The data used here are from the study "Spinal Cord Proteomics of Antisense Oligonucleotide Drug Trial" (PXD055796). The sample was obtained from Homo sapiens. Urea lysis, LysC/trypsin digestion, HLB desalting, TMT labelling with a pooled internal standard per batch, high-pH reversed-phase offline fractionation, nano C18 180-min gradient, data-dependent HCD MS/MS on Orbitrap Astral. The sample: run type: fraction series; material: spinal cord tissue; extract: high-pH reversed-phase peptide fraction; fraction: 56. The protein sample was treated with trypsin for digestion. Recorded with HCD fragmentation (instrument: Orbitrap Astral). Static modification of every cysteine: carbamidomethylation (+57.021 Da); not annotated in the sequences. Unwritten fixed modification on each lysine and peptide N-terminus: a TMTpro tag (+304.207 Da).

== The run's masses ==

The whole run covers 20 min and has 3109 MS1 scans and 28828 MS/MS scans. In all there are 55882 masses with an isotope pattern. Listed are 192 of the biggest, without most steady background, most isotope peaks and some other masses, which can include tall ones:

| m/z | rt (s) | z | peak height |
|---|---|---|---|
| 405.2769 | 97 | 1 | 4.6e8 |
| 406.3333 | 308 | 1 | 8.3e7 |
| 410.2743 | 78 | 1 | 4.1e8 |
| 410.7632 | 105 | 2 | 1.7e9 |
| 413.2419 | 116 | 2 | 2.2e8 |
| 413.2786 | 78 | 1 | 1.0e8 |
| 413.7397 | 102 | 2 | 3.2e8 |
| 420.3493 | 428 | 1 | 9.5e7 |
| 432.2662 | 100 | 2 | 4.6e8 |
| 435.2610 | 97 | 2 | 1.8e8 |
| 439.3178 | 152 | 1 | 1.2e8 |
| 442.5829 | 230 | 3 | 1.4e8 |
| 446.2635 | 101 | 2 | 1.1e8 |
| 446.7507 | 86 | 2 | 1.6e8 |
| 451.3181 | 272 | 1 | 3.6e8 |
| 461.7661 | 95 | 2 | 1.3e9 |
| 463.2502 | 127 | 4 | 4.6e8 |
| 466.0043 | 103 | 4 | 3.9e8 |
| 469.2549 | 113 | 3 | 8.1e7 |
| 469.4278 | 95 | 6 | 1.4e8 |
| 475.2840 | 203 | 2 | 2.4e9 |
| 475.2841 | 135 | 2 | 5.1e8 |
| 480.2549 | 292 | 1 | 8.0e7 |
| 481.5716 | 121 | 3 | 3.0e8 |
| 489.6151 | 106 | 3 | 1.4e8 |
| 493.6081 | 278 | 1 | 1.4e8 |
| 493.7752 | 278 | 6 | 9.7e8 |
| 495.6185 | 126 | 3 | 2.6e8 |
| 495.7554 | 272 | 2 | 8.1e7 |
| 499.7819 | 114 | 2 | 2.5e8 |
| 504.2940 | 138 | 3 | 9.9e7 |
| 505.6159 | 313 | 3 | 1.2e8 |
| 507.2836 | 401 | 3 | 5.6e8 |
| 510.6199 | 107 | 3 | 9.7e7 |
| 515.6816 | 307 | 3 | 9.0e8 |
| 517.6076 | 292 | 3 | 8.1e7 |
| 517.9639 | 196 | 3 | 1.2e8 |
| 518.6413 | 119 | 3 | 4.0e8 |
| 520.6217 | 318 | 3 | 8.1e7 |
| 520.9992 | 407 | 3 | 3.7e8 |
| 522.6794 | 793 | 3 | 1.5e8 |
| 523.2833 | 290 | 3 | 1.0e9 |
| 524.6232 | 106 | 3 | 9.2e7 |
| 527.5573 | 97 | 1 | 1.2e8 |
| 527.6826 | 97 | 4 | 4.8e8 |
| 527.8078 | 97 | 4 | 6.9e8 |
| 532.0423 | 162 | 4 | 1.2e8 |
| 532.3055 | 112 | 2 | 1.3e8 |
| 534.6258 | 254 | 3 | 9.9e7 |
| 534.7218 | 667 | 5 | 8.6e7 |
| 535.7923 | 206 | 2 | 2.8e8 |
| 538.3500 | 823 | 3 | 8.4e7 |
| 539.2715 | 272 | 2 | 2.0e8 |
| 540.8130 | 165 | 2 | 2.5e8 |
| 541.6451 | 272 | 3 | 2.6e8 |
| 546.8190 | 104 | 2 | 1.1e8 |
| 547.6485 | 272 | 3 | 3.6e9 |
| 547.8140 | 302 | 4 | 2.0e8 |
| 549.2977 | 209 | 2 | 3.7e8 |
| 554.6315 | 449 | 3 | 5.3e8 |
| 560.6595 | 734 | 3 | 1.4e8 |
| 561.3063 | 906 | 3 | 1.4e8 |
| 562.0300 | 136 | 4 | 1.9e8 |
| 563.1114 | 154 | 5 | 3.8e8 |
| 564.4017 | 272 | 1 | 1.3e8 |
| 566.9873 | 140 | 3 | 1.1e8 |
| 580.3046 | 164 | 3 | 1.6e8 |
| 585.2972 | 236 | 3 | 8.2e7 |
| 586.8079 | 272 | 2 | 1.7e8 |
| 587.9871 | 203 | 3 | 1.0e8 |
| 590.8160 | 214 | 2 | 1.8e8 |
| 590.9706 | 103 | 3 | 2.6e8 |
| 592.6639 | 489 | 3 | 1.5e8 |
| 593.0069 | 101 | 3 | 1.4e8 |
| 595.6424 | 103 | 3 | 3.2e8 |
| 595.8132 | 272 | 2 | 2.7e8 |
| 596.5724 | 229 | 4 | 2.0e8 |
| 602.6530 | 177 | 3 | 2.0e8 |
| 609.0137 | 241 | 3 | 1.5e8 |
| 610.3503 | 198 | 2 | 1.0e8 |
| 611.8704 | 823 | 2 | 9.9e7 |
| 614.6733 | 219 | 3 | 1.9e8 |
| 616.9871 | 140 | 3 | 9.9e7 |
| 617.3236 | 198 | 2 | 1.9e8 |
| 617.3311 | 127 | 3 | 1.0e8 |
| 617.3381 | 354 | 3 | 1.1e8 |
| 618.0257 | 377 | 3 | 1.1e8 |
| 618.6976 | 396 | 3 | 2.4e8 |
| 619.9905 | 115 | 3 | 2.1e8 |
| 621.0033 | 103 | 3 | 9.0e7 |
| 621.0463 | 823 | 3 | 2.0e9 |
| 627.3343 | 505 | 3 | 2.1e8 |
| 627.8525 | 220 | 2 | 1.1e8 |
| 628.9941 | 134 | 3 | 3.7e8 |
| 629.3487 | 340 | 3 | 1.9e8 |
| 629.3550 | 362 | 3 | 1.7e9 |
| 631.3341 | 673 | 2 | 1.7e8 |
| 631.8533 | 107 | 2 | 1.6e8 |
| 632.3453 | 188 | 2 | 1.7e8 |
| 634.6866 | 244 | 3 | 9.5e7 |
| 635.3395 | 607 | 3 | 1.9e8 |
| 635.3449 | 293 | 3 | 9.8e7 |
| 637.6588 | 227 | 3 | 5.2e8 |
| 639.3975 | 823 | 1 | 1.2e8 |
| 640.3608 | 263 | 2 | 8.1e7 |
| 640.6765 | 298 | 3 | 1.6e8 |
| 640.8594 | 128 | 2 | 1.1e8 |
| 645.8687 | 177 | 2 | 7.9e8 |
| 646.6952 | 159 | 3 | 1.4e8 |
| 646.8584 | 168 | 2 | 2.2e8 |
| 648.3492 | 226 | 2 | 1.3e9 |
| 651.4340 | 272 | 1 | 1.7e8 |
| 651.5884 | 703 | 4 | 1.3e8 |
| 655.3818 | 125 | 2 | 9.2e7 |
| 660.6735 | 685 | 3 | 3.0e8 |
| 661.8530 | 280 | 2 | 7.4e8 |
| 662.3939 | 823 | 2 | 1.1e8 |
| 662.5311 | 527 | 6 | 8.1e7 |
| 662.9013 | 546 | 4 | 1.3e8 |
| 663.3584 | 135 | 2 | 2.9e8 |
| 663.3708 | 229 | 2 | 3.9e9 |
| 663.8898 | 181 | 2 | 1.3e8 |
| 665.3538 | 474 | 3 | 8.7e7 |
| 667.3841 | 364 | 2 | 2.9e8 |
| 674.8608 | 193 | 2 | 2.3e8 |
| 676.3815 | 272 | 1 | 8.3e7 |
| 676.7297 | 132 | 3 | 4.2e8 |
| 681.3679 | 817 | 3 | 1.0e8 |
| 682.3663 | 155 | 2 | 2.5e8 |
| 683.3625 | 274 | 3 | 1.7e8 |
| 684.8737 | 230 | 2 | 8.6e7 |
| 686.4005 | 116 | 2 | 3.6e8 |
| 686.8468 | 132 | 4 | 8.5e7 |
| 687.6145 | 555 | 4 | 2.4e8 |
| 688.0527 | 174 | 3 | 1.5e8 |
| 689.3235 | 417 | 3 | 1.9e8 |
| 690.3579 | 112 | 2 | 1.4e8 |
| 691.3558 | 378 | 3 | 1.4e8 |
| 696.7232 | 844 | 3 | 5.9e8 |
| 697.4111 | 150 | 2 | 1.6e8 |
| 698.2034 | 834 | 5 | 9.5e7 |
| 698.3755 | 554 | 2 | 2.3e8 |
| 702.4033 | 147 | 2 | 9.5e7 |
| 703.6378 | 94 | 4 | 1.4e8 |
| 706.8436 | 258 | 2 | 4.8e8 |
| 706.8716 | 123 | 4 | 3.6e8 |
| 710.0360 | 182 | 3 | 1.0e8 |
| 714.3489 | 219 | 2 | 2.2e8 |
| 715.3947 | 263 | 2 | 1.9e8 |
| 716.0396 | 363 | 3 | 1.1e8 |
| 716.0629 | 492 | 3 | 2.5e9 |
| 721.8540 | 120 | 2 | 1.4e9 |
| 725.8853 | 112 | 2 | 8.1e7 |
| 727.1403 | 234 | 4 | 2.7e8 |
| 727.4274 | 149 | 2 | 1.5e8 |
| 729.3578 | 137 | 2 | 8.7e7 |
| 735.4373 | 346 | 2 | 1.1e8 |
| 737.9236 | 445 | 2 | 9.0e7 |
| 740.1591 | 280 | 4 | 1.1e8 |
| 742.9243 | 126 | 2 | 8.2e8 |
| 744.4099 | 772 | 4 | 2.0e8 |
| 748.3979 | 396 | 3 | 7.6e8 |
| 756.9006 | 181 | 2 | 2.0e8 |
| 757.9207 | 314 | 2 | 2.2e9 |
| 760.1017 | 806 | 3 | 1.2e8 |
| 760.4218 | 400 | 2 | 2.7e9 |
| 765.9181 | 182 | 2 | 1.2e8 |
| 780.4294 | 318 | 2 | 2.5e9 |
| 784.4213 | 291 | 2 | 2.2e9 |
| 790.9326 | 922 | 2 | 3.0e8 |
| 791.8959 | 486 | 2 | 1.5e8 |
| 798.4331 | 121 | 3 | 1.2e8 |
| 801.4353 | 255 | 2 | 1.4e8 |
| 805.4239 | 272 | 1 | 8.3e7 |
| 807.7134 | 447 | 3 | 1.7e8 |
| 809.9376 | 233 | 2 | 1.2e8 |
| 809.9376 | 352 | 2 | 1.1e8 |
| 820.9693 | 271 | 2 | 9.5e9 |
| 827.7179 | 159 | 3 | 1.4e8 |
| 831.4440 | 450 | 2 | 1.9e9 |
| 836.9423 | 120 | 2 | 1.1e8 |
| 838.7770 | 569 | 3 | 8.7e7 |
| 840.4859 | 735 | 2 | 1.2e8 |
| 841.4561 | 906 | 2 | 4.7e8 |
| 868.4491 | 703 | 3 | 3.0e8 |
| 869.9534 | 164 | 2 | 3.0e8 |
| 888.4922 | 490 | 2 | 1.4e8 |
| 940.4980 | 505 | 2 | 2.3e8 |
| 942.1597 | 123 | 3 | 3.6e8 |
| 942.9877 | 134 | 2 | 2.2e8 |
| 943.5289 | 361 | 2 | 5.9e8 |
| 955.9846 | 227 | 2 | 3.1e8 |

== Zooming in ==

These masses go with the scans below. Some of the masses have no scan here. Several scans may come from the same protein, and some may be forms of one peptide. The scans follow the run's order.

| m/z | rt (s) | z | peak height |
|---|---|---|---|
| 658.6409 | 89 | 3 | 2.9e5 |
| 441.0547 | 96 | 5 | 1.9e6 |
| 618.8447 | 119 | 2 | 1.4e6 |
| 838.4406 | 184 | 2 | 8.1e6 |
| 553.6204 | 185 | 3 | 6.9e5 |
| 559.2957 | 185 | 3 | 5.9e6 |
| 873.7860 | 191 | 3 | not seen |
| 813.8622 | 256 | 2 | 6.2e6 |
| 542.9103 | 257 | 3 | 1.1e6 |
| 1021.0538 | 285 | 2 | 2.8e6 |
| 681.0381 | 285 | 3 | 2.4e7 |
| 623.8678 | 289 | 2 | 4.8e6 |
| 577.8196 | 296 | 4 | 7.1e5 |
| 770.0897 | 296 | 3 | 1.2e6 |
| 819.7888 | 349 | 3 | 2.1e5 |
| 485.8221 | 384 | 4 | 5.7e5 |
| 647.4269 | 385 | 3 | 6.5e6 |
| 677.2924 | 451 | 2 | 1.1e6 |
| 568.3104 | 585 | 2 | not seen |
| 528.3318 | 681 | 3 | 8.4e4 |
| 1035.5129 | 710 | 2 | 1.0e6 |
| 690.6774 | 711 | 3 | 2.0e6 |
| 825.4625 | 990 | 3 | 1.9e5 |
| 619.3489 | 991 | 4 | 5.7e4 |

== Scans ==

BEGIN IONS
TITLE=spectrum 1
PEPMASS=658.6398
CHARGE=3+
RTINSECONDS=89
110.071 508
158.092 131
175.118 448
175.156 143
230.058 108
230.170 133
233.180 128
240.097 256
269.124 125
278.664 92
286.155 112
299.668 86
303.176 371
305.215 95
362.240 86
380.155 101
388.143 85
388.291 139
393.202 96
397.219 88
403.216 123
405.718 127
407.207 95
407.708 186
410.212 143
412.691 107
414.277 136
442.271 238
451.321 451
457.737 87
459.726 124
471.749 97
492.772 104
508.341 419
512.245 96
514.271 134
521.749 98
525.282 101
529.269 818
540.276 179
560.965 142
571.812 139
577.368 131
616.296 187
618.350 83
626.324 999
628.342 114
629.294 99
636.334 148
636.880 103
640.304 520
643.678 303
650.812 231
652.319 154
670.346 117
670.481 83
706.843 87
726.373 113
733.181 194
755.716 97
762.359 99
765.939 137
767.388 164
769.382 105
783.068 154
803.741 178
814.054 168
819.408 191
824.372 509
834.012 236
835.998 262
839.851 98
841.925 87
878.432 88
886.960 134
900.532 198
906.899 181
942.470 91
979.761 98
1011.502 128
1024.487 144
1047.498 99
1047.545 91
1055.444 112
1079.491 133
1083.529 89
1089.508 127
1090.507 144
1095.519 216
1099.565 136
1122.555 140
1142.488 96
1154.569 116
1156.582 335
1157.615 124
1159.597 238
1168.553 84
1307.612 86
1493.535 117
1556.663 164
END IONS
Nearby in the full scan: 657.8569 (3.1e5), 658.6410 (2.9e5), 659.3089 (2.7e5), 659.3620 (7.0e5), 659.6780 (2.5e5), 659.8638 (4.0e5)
What each peak is:
immonium H	110.071
tag ion	305.215
y4++	403.216
y1+	451.321
y2+	508.341
y8++	640.304
b4+	824.372
b6+	1055.444
y6+	1079.491
Proposed peptide: TECEACNCHGK (confidence 0.99)

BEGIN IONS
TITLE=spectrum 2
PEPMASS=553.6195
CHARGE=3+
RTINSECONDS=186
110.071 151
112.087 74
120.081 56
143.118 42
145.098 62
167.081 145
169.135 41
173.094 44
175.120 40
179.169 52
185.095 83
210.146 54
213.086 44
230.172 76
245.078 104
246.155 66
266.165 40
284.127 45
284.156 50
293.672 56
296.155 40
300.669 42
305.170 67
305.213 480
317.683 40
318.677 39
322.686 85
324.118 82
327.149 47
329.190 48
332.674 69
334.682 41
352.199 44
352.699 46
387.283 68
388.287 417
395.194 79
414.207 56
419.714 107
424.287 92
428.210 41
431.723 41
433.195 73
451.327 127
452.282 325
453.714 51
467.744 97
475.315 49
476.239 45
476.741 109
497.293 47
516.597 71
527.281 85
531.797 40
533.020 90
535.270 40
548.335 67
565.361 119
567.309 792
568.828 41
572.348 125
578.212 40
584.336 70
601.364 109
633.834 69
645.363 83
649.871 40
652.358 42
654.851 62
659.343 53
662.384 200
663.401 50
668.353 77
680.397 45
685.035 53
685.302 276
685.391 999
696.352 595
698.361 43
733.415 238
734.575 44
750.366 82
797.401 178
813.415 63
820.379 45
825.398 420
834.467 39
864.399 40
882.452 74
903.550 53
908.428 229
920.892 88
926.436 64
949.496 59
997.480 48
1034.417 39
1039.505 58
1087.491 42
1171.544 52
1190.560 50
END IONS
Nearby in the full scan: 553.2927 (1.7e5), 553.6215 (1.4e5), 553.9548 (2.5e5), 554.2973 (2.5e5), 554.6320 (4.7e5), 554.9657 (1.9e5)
What each peak is:
immonium F	120.081
tag ion	305.213
a1+	424.287
y1+	451.327
b1+	452.282
y2-NH3+	548.335
y2+	565.361
b2+	567.309
y3-NH3+	645.363
y3+	662.384
a3+	668.353
b3+	696.352
y4+	733.415
a4+	797.401
b4+	825.398
y5+	834.467
b5-H2O+	908.428
b5+	926.436
b6+	997.480
y8-NH3+	1190.560
Proposed peptide: FDEETAN(-17.03)NK (confidence 0.65) / FDEETANN(-17.03)K (confidence 0.05) / something else (confidence 0.30)
Same sequence; the site is what is uncertain.

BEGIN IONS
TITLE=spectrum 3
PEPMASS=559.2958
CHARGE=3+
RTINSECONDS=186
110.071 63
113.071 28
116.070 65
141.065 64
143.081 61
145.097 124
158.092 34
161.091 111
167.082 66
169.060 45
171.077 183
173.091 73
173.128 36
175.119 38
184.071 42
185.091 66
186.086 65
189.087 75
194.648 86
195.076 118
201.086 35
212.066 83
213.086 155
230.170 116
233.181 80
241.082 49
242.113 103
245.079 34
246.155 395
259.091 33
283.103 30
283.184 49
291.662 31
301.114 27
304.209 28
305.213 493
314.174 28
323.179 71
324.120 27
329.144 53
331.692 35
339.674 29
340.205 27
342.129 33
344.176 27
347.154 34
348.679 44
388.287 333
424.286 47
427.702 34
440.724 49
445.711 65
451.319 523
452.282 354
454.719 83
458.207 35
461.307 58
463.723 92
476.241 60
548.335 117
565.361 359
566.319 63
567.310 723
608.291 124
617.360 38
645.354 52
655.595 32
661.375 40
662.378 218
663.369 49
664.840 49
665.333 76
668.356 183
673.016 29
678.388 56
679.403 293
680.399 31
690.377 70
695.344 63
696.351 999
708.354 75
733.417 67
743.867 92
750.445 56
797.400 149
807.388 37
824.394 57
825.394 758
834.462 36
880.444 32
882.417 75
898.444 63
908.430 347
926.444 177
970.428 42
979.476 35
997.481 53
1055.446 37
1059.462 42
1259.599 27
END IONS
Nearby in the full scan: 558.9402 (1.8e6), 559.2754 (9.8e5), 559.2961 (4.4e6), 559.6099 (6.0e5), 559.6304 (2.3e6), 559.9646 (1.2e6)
What each peak is:
internal-TA-CO	145.097
internal-AN-CO	158.092
internal-TA	173.091
internal-AN	186.086
internal-EE-H2O	241.082
internal-EE	259.091
y2++	283.184
tag ion	305.213
y3-NH3++	331.692
y3++	340.205
a1+	424.286
y1+	451.319
b1+	452.282
y2-NH3+	548.335
y2+	565.361
b2+	567.310
y3-NH3+	662.378
a3+	668.356
y3+	679.403
b3+	696.351
y4-NH3+	733.417
y4+	750.445
a4+	797.400
b4-H2O+	807.388
b4+	825.394
y5-NH3+	834.462
a5+	898.444
b5-H2O+	908.430
b5+	926.444
b6-H2O+	979.476
b6+	997.481
Proposed peptide: FDEETANNK (confidence 0.99)

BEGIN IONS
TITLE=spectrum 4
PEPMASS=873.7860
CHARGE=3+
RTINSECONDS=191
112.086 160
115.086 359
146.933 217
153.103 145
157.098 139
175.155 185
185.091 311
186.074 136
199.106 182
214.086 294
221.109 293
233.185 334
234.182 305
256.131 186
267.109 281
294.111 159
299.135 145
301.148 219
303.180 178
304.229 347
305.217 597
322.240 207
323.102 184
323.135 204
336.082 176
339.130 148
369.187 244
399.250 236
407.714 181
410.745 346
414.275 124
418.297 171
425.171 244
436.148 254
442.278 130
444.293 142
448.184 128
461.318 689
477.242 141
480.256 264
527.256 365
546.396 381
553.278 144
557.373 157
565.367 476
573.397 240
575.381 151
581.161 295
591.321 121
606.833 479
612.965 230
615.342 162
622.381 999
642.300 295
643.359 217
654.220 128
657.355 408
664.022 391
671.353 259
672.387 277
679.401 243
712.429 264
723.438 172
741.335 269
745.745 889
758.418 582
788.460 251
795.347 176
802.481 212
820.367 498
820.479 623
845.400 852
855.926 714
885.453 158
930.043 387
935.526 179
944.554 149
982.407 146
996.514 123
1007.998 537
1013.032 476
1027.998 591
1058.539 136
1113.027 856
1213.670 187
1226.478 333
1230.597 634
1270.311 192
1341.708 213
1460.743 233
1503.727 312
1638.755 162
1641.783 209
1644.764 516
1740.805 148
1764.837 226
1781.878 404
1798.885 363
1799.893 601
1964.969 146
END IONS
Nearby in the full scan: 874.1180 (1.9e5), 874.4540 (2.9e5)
What each peak is:
immonium R-NH3	112.086
internal-PTG	256.131
y3-NH3++	303.180
tag ion	305.217
y5++	410.745
b1+	461.318
a2+	546.396
b2-NH3+	557.373
y2+	565.367
b8++	606.833
y3+	622.381
b9++	671.353
y4+	723.438
y5-H2O+	802.481
y5+	820.479
y6+	935.526
b16++	1027.998
b9+	1341.708
b13-H2O+	1781.878
b13+	1799.893
Proposed peptide: RLPPNTNDEVDEDPTGNK (confidence 0.90)

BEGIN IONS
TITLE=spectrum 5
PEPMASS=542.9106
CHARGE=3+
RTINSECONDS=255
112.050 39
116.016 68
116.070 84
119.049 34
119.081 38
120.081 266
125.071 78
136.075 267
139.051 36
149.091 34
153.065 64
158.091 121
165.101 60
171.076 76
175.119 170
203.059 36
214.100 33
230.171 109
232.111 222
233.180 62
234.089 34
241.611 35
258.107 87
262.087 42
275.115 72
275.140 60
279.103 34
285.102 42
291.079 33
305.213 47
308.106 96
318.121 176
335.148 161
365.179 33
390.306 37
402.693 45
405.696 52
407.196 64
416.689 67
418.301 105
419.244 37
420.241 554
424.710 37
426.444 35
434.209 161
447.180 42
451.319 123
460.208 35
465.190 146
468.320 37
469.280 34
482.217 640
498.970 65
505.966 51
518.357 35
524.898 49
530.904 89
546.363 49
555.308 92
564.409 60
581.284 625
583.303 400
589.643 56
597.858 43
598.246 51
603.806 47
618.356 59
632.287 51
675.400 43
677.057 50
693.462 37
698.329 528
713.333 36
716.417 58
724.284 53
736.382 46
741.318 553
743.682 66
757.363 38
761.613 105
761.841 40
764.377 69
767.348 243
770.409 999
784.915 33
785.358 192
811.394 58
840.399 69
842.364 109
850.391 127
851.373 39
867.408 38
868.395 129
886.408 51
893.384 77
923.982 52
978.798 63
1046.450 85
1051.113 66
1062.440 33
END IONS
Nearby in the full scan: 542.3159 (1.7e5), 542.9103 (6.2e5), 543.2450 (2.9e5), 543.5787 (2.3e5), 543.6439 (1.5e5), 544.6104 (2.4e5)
What each peak is:
immonium F	120.081
immonium Y	136.075
y1-NH3+	158.091
y1+	175.119
internal-TC-CO	234.089
y3++	241.611
internal-TC	262.087
tag ion	305.213
internal-FC	308.106
y2-NH3+	318.121
y2+	335.148
b1+	420.241
y3-NH3+	465.190
y3+	482.217
a2+	555.308
y4+	581.284
b2+	583.303
b3+	698.329
y5-NH3+	724.284
y5+	741.318
a4+	757.363
b4-H2O+	767.348
b4+	785.358
y6+	842.364
b5-H2O+	868.395
b5+	886.408
b6+	1046.450
Proposed peptide: DYDSTCVFCR (confidence 0.99)

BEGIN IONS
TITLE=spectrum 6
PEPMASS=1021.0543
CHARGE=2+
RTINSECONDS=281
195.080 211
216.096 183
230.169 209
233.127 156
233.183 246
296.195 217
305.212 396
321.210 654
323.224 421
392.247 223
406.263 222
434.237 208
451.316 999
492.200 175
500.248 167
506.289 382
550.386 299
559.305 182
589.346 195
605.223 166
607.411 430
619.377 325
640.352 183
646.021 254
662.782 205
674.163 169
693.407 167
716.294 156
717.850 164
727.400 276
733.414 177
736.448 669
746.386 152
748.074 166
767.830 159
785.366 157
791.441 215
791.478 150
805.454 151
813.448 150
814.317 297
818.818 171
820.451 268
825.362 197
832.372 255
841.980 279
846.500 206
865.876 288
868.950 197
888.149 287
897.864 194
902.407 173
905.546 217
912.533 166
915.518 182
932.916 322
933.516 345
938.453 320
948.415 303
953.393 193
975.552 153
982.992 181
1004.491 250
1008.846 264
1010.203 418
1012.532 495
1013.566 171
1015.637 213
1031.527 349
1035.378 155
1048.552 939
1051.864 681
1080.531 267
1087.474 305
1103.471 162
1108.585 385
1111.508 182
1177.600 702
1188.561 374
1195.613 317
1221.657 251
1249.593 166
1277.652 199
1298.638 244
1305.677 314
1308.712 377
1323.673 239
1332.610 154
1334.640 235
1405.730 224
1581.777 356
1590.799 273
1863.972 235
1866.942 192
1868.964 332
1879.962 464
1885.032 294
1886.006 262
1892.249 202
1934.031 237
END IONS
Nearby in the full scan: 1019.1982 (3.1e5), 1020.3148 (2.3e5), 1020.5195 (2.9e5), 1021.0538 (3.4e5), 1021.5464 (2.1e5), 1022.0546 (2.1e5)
What each peak is:
tag ion	305.212
b1+	392.247
y1+	451.316
b2+	506.289
y2+	550.386
y3+	607.411
b3+	619.377
b4+	733.414
y4+	736.448
b5+	820.451
y5-H2O+	846.500
b6-H2O+	915.518
b6+	933.516
y6-H2O+	975.552
precursor-NH3++	1012.532
b7-NH3+	1031.527
b7+	1048.552
y7+	1108.585
b8+	1177.600
y8+	1221.657
b9+	1305.677
y9+	1308.712
y10-NH3+	1405.730
b12+	1590.799
Proposed peptide: SNLNSLDEQEGVK (confidence 0.99)

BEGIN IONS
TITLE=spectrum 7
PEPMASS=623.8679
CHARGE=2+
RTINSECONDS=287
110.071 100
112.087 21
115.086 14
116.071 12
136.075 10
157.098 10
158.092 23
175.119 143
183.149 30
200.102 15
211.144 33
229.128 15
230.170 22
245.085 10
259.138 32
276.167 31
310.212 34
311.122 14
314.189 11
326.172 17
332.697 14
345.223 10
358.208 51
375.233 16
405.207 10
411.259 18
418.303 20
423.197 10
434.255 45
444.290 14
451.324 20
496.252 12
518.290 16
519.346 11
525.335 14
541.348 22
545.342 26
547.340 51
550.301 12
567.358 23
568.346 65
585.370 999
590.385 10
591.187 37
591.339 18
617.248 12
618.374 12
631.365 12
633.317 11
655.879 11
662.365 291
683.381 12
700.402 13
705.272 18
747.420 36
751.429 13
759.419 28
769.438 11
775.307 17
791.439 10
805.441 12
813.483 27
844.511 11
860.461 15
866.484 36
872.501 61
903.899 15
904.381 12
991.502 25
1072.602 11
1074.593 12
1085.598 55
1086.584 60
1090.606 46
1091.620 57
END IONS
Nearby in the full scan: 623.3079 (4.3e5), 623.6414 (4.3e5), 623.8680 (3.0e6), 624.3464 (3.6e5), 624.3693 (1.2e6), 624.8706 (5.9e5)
What each peak is:
immonium R-NH3	112.087
y1-NH3+	158.092
y1+	175.119
internal-PI-CO	183.149
internal-PI	211.144
y2-NH3+	259.138
y2+	276.167
internal-PIV	310.212
internal-IDP	326.172
y3-NH3+	358.208
y3+	375.233
internal-PIVT	411.259
b1+	434.255
a2+	519.346
b2+	547.340
y5-H2O+	567.358
y5-NH3+	568.346
y5+	585.370
b3+	662.365
y6+	700.402
b4+	759.419
y7+	813.483
a5+	844.511
b5+	872.501
Proposed peptide: EIDPIVTR (confidence 0.90) / ELDPIVTR (confidence 0.10)
The sequence fits with Ile and with Leu.

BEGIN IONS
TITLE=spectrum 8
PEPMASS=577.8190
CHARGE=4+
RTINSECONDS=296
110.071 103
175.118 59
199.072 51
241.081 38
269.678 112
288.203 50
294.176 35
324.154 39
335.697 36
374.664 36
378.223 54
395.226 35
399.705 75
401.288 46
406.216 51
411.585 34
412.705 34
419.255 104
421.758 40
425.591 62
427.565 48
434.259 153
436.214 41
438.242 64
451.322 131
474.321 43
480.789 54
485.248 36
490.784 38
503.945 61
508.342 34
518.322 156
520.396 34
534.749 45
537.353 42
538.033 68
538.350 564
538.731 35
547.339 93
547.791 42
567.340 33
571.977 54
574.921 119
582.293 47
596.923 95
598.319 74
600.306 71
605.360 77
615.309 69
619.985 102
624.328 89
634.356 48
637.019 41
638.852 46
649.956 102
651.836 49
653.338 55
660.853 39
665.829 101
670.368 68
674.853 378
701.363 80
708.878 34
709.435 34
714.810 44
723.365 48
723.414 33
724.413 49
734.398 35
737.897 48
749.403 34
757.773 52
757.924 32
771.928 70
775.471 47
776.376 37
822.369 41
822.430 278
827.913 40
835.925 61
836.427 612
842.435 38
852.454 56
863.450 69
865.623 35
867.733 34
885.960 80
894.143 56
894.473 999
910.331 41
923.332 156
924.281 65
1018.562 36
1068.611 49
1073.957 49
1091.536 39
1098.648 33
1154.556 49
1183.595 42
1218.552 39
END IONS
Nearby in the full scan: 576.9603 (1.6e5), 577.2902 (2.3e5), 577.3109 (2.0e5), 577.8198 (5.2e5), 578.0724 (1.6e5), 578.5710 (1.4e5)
What each peak is:
y2++	269.678
internal-PPE	324.154
b1+	419.255
y1+	451.322
y6++	480.789
b2+	518.322
y2+	538.350
b3+	605.360
b8++	624.328
b9++	674.853
y10++	723.414
b4+	734.398
b12-NH3++	827.913
b12++	836.427
y12++	852.454
b5+	863.450
b13++	885.960
Proposed peptide: NVSEELDRTPPEVSK (confidence 0.99)

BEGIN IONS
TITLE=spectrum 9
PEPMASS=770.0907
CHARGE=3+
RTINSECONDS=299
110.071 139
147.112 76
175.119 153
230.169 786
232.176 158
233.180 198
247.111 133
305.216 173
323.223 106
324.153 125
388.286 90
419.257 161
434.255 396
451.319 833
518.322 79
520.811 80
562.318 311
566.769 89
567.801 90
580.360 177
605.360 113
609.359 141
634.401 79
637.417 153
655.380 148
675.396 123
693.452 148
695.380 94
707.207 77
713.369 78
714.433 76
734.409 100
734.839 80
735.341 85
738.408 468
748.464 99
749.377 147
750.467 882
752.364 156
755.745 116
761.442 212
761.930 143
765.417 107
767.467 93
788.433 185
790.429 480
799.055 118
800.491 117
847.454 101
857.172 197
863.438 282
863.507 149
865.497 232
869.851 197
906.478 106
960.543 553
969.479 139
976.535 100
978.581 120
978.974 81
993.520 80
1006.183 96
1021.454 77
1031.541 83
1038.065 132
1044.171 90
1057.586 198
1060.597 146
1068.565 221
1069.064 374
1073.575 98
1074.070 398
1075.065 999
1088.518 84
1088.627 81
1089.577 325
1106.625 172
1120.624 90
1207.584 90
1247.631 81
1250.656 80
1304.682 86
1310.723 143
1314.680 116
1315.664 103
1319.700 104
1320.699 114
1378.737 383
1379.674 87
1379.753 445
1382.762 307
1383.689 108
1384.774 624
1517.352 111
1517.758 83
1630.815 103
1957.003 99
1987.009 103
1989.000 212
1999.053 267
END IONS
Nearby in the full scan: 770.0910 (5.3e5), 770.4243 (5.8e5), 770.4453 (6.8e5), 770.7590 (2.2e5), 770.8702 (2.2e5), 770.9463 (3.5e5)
Same neutral mass as scan 8, in a different charge state and at about the same time. The peaks in common include that scan's b1+, b2+, b3+, b4+, b5+ and y1+.
What each peak is:
b1+	419.257
y1+	451.319
b2+	518.322
b3+	605.360
y8++	609.359
y3+	637.417
b4+	734.409
b5+	863.438
y5+	863.507
b6+	976.535
b8+	1247.631
Proposed peptide: NVSEELDRTPPEVSK (confidence 0.90)
Probable co-eluting peptide: EQLDGLEK [z=2] - y2+ 580.360, b3+ 675.396, y4+ 750.467, y6+ 978.581, y7+ 1106.625

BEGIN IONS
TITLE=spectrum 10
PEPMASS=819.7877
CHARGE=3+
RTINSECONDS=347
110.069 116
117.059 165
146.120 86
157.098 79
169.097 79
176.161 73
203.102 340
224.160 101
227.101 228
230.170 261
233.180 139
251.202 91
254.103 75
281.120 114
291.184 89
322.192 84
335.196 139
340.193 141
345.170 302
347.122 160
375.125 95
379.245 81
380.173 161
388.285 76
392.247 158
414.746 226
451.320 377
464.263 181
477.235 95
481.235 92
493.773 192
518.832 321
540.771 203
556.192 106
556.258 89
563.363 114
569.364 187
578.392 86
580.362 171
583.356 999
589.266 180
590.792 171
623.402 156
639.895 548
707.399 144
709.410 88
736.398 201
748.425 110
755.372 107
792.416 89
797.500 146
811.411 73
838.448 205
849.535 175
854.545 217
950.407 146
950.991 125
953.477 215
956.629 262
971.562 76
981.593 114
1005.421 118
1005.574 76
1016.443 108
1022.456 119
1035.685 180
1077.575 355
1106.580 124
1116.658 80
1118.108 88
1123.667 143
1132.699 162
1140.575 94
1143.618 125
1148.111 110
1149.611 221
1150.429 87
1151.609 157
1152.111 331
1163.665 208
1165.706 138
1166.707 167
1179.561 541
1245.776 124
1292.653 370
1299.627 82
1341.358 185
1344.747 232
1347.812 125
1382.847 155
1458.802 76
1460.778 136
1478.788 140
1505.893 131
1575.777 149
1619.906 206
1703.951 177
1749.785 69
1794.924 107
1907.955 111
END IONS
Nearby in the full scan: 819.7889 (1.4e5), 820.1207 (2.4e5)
What each peak is:
y1+	451.320
y5++	477.235
b4++	518.832
y2+	580.362
b5++	583.356
b6++	639.895
y3+	709.410
y4+	838.448
b2-NH3+	849.535
y5+	953.477
b5+	1165.706
b5+ isotope	1166.707
y7+	1179.561
y8+	1292.653
b9+	1619.906
Proposed peptide: KEGLELPEDEEEK (confidence 0.99)

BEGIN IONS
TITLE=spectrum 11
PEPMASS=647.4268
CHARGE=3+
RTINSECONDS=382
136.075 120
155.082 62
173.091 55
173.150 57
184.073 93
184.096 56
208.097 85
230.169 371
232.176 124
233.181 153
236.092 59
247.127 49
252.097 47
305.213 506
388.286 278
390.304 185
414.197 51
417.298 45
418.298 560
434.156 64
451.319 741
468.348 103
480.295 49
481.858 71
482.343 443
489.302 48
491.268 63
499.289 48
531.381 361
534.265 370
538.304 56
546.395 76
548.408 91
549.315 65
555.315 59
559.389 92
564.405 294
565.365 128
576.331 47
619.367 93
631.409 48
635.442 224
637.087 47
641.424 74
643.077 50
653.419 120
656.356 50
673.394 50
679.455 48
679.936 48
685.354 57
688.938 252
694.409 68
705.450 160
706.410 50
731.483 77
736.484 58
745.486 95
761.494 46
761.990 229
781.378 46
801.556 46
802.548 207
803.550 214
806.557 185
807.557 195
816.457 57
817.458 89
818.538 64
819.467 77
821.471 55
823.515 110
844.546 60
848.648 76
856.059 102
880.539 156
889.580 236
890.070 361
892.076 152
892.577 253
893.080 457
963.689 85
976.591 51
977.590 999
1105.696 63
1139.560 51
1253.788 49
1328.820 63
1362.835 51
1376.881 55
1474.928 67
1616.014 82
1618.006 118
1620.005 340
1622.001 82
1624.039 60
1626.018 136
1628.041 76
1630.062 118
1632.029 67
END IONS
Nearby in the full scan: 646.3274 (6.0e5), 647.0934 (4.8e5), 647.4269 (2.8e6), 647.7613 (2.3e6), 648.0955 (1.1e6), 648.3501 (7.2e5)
What each peak is:
tag ion	305.213
a1+	390.304
internal-PGSTA	414.197
b1+	418.298
y1+	451.319
y7-H2O++	480.295
b3++	482.343
y7++	489.302
b2+	531.381
y2-H2O+	546.395
b5++	559.389
y2+	564.405
y3+	635.442
precursor-H2O+++	641.424
b7++	653.419
b8-H2O++	679.936
b8++	688.938
y8++	705.450
y4+	736.484
b9++	745.486
y9++	761.990
y5+	823.515
y6+	880.539
b3+	963.689
y7+	977.590
b8+	1376.881
Proposed peptide: ILKPGSTALK (confidence 0.99)

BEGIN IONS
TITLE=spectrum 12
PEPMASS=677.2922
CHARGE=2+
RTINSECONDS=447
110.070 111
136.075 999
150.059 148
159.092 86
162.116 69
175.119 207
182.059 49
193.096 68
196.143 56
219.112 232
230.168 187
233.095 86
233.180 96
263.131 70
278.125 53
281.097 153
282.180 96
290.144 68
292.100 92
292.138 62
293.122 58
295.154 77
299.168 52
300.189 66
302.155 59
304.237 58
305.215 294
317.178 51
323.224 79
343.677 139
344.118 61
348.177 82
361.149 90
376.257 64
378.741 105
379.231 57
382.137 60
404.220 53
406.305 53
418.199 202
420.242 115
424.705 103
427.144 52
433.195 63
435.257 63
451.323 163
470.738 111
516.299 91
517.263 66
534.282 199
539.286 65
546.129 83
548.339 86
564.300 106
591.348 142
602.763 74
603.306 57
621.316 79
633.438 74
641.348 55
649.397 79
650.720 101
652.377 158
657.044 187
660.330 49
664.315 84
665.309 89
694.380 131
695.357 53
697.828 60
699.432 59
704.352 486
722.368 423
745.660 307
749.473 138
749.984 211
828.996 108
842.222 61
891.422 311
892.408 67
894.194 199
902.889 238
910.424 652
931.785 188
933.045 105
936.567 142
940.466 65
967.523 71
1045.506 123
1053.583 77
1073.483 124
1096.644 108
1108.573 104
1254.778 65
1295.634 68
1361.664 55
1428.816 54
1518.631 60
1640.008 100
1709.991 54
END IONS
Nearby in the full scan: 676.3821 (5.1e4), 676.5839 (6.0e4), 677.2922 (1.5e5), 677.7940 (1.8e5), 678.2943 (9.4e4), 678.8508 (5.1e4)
What each peak is:
immonium Y	136.075
y1+	150.059
y2+	281.097
tag ion	305.215
b1+	420.242
b2-NH3+	517.263
b2+	534.282
b3-H2O+	603.306
b3+	621.316
b4-H2O+	704.352
b4+	722.368
b6-H2O+	892.408
b6+	910.424
b7+	1073.483
Proposed peptide: DNSTMGYMM (confidence 0.99)

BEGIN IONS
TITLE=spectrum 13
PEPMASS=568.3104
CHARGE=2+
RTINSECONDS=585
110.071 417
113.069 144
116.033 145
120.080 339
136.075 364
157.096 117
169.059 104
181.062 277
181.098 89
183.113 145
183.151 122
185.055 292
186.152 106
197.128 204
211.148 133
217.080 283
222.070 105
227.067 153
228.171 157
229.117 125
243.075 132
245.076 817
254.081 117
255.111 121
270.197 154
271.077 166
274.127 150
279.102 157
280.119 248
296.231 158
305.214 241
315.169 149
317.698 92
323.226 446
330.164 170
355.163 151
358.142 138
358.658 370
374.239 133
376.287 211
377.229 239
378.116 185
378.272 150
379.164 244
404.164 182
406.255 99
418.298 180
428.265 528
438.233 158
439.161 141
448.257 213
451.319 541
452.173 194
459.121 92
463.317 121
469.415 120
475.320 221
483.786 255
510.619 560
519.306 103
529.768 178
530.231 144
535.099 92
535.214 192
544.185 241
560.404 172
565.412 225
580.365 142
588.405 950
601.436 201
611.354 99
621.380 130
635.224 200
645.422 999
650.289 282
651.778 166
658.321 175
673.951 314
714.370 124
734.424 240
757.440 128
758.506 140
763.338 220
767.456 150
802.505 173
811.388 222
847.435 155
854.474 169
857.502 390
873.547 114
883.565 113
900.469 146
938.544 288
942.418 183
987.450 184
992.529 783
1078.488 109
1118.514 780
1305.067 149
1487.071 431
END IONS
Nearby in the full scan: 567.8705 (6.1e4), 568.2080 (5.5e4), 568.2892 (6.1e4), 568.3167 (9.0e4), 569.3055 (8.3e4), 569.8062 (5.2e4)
What each peak is:
y1-H2O+	116.033
y2-H2O+	245.076
tag ion	305.214
y3+	378.116
b1+	418.298
b2+	475.320
a3+	560.404
b3+	588.405
b4+	645.422
b5+	758.506
b6+	873.547
Proposed peptide: LGLGIDED (confidence 0.95)

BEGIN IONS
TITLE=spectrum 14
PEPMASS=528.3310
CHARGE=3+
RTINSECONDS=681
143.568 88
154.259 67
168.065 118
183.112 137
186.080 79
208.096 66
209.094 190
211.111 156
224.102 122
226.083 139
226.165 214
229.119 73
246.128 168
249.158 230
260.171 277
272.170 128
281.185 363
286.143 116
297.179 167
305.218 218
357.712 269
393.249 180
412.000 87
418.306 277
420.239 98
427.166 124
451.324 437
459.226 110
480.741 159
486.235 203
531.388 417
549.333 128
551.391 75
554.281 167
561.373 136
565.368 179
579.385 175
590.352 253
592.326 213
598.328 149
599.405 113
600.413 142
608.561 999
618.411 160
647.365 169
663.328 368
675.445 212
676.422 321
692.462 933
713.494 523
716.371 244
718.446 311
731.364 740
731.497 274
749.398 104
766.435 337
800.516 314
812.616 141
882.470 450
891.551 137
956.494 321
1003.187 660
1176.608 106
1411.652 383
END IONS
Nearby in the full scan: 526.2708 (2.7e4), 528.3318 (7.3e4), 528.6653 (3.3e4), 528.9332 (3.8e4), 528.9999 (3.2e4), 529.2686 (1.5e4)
What each peak is:
y1++	226.165
tag ion	305.218
b1+	418.306
y1+	451.324
b2+	531.388
y2-H2O+	561.373
y2+	579.385
b3-H2O+	600.413
b3+	618.411
y3-NH3+	675.445
y3+	692.462
b4-H2O+	713.494
b4+	731.497
b5+	891.551
Proposed peptide: LLSLCLQK (confidence 0.99)

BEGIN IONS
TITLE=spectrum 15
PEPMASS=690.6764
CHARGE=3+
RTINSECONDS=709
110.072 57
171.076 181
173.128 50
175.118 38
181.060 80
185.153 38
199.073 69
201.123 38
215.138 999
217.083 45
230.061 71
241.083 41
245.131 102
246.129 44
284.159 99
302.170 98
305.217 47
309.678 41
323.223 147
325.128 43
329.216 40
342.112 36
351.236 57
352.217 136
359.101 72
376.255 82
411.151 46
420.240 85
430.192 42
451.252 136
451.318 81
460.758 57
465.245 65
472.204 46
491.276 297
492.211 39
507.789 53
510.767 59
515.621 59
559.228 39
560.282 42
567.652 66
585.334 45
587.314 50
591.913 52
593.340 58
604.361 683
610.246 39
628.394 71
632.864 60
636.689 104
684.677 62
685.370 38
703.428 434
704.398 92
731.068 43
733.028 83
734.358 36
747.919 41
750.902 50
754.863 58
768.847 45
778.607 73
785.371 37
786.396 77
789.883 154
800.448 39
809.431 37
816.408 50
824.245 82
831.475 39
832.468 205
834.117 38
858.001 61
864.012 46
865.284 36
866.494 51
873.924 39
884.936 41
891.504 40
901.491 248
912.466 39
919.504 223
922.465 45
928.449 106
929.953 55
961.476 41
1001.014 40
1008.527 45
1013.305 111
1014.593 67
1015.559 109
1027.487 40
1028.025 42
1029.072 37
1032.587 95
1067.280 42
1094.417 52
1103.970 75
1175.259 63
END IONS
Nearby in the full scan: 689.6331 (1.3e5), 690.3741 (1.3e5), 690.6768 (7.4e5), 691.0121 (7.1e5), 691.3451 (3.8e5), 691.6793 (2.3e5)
What each peak is:
internal-SL-CO	173.128
internal-SL	201.123
y2+	215.138
internal-ES	217.083
y3-H2O+	284.159
y3+	302.170
b1+	376.255
b2+	491.276
b3+	604.361
precursor-H2O+++	684.677
b4+	703.428
b5+	832.468
a6+	891.504
b6-H2O+	901.491
b6+	919.504
b7+	1032.587
Proposed peptide: ADLVESLCSESTATSPV (confidence 0.99)

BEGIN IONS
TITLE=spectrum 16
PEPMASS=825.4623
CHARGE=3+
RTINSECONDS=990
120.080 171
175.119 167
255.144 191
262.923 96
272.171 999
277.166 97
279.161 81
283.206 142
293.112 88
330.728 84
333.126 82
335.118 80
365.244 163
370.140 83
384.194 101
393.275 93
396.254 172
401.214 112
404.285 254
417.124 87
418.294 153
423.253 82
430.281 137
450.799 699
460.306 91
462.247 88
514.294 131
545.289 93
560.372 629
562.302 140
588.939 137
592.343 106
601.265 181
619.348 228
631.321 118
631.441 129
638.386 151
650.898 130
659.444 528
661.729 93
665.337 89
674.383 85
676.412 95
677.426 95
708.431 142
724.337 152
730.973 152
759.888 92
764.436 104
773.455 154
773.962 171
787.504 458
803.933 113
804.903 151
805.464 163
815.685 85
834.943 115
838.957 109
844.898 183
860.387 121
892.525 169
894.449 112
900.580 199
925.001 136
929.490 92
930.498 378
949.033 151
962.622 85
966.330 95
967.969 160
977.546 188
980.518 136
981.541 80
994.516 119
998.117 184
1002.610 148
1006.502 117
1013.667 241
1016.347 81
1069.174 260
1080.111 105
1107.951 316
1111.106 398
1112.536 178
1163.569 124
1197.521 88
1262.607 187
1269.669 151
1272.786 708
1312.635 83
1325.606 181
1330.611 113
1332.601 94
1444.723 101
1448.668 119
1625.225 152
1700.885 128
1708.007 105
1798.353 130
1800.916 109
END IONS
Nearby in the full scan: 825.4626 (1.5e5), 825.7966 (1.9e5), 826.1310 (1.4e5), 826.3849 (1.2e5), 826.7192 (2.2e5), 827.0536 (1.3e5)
What each peak is:
y1+	175.119
y2-NH3+	255.144
y2+	272.171
y3-NH3+	384.194
y3+	401.214
b1+	404.285
y4+	514.294
b3+	560.372
b4+	659.444
b5+	787.504
b6+	900.580
y8+	929.490
b7+	1013.667
y12-H2O+	1330.611
Proposed peptide: VGVVQLLLSSNMCAALLEPR (confidence 0.99)

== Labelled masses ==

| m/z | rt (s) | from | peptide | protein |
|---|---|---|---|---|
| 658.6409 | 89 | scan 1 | TECEACNCHGK | LAMA2 |
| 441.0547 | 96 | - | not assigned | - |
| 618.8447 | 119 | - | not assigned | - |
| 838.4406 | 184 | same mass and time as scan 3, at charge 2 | FDEETANNK | TMOD2 |
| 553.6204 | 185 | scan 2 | FDEETAN(-17.03)NK (uncertain) | TMOD2, if the peptide is right |
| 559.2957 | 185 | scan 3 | FDEETANNK | TMOD2 |
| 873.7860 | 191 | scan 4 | RLPPNTNDEVDEDPTGNK | SF3B3 |
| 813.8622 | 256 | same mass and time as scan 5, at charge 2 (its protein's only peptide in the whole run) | DYDSTCVFCR | HINT3 (rests on one peptide) |
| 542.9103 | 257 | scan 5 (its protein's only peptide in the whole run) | DYDSTCVFCR | HINT3 (rests on one peptide) |
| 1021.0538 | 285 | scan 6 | SNLNSLDEQEGVK | GGCT |
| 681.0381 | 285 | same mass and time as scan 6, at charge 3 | SNLNSLDEQEGVK | GGCT |
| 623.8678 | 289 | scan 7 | EIDPIVTR | LAMA2 (or a close relative) |
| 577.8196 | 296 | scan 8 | NVSEELDRTPPEVSK | SF3B3 |
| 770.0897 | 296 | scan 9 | NVSEELDRTPPEVSK | SF3B3 |
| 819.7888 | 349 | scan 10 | KEGLELPEDEEEK | HSP90AB1 (or a close relative) |
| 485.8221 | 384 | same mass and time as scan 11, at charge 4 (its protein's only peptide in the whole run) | ILKPGSTALK | CLIP1 (rests on one peptide) |
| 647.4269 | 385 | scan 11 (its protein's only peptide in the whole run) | ILKPGSTALK | CLIP1 (rests on one peptide) |
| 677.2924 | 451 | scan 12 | DNSTMGYMM | HSP90AB1 (or a close relative) |
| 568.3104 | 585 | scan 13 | LGLGIDED | HSP90AB1 (or a close relative) |
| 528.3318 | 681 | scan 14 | LLSLCLQK | STK39 |
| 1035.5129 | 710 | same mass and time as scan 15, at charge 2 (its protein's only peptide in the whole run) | ADLVESLCSESTATSPV | NGFR (rests on one peptide) |
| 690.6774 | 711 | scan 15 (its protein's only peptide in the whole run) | ADLVESLCSESTATSPV | NGFR (rests on one peptide) |
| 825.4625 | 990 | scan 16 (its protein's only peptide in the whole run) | VGVVQLLLSSNMCAALLEPR | CASKIN1 (rests on one peptide) |
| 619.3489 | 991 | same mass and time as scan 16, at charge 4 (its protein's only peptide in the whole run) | VGVVQLLLSSNMCAALLEPR | CASKIN1 (rests on one peptide) |

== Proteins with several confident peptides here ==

- Scans 1 and 7: 2 peptides of Laminin subunit alpha-2 (LAMA2, P24043). These scans cover residues 265-272 and 339-349 of its 3122 residues. 1 of the peptides could also come from a close relative.
- Scans 4, 8 and 9: 2 peptides of Splicing factor 3B subunit 3 (SF3B3, Q15393). These scans cover residues 1057-1074 and 1192-1206 of its 1217 residues.
- Scans 10, 12 and 13: 3 peptides of Heat shock protein HSP 90-beta (HSP90AB1, P08238). These scans cover residues 538-550, 613-621 and 686-693 of its 724 residues. Each could also come from a close relative.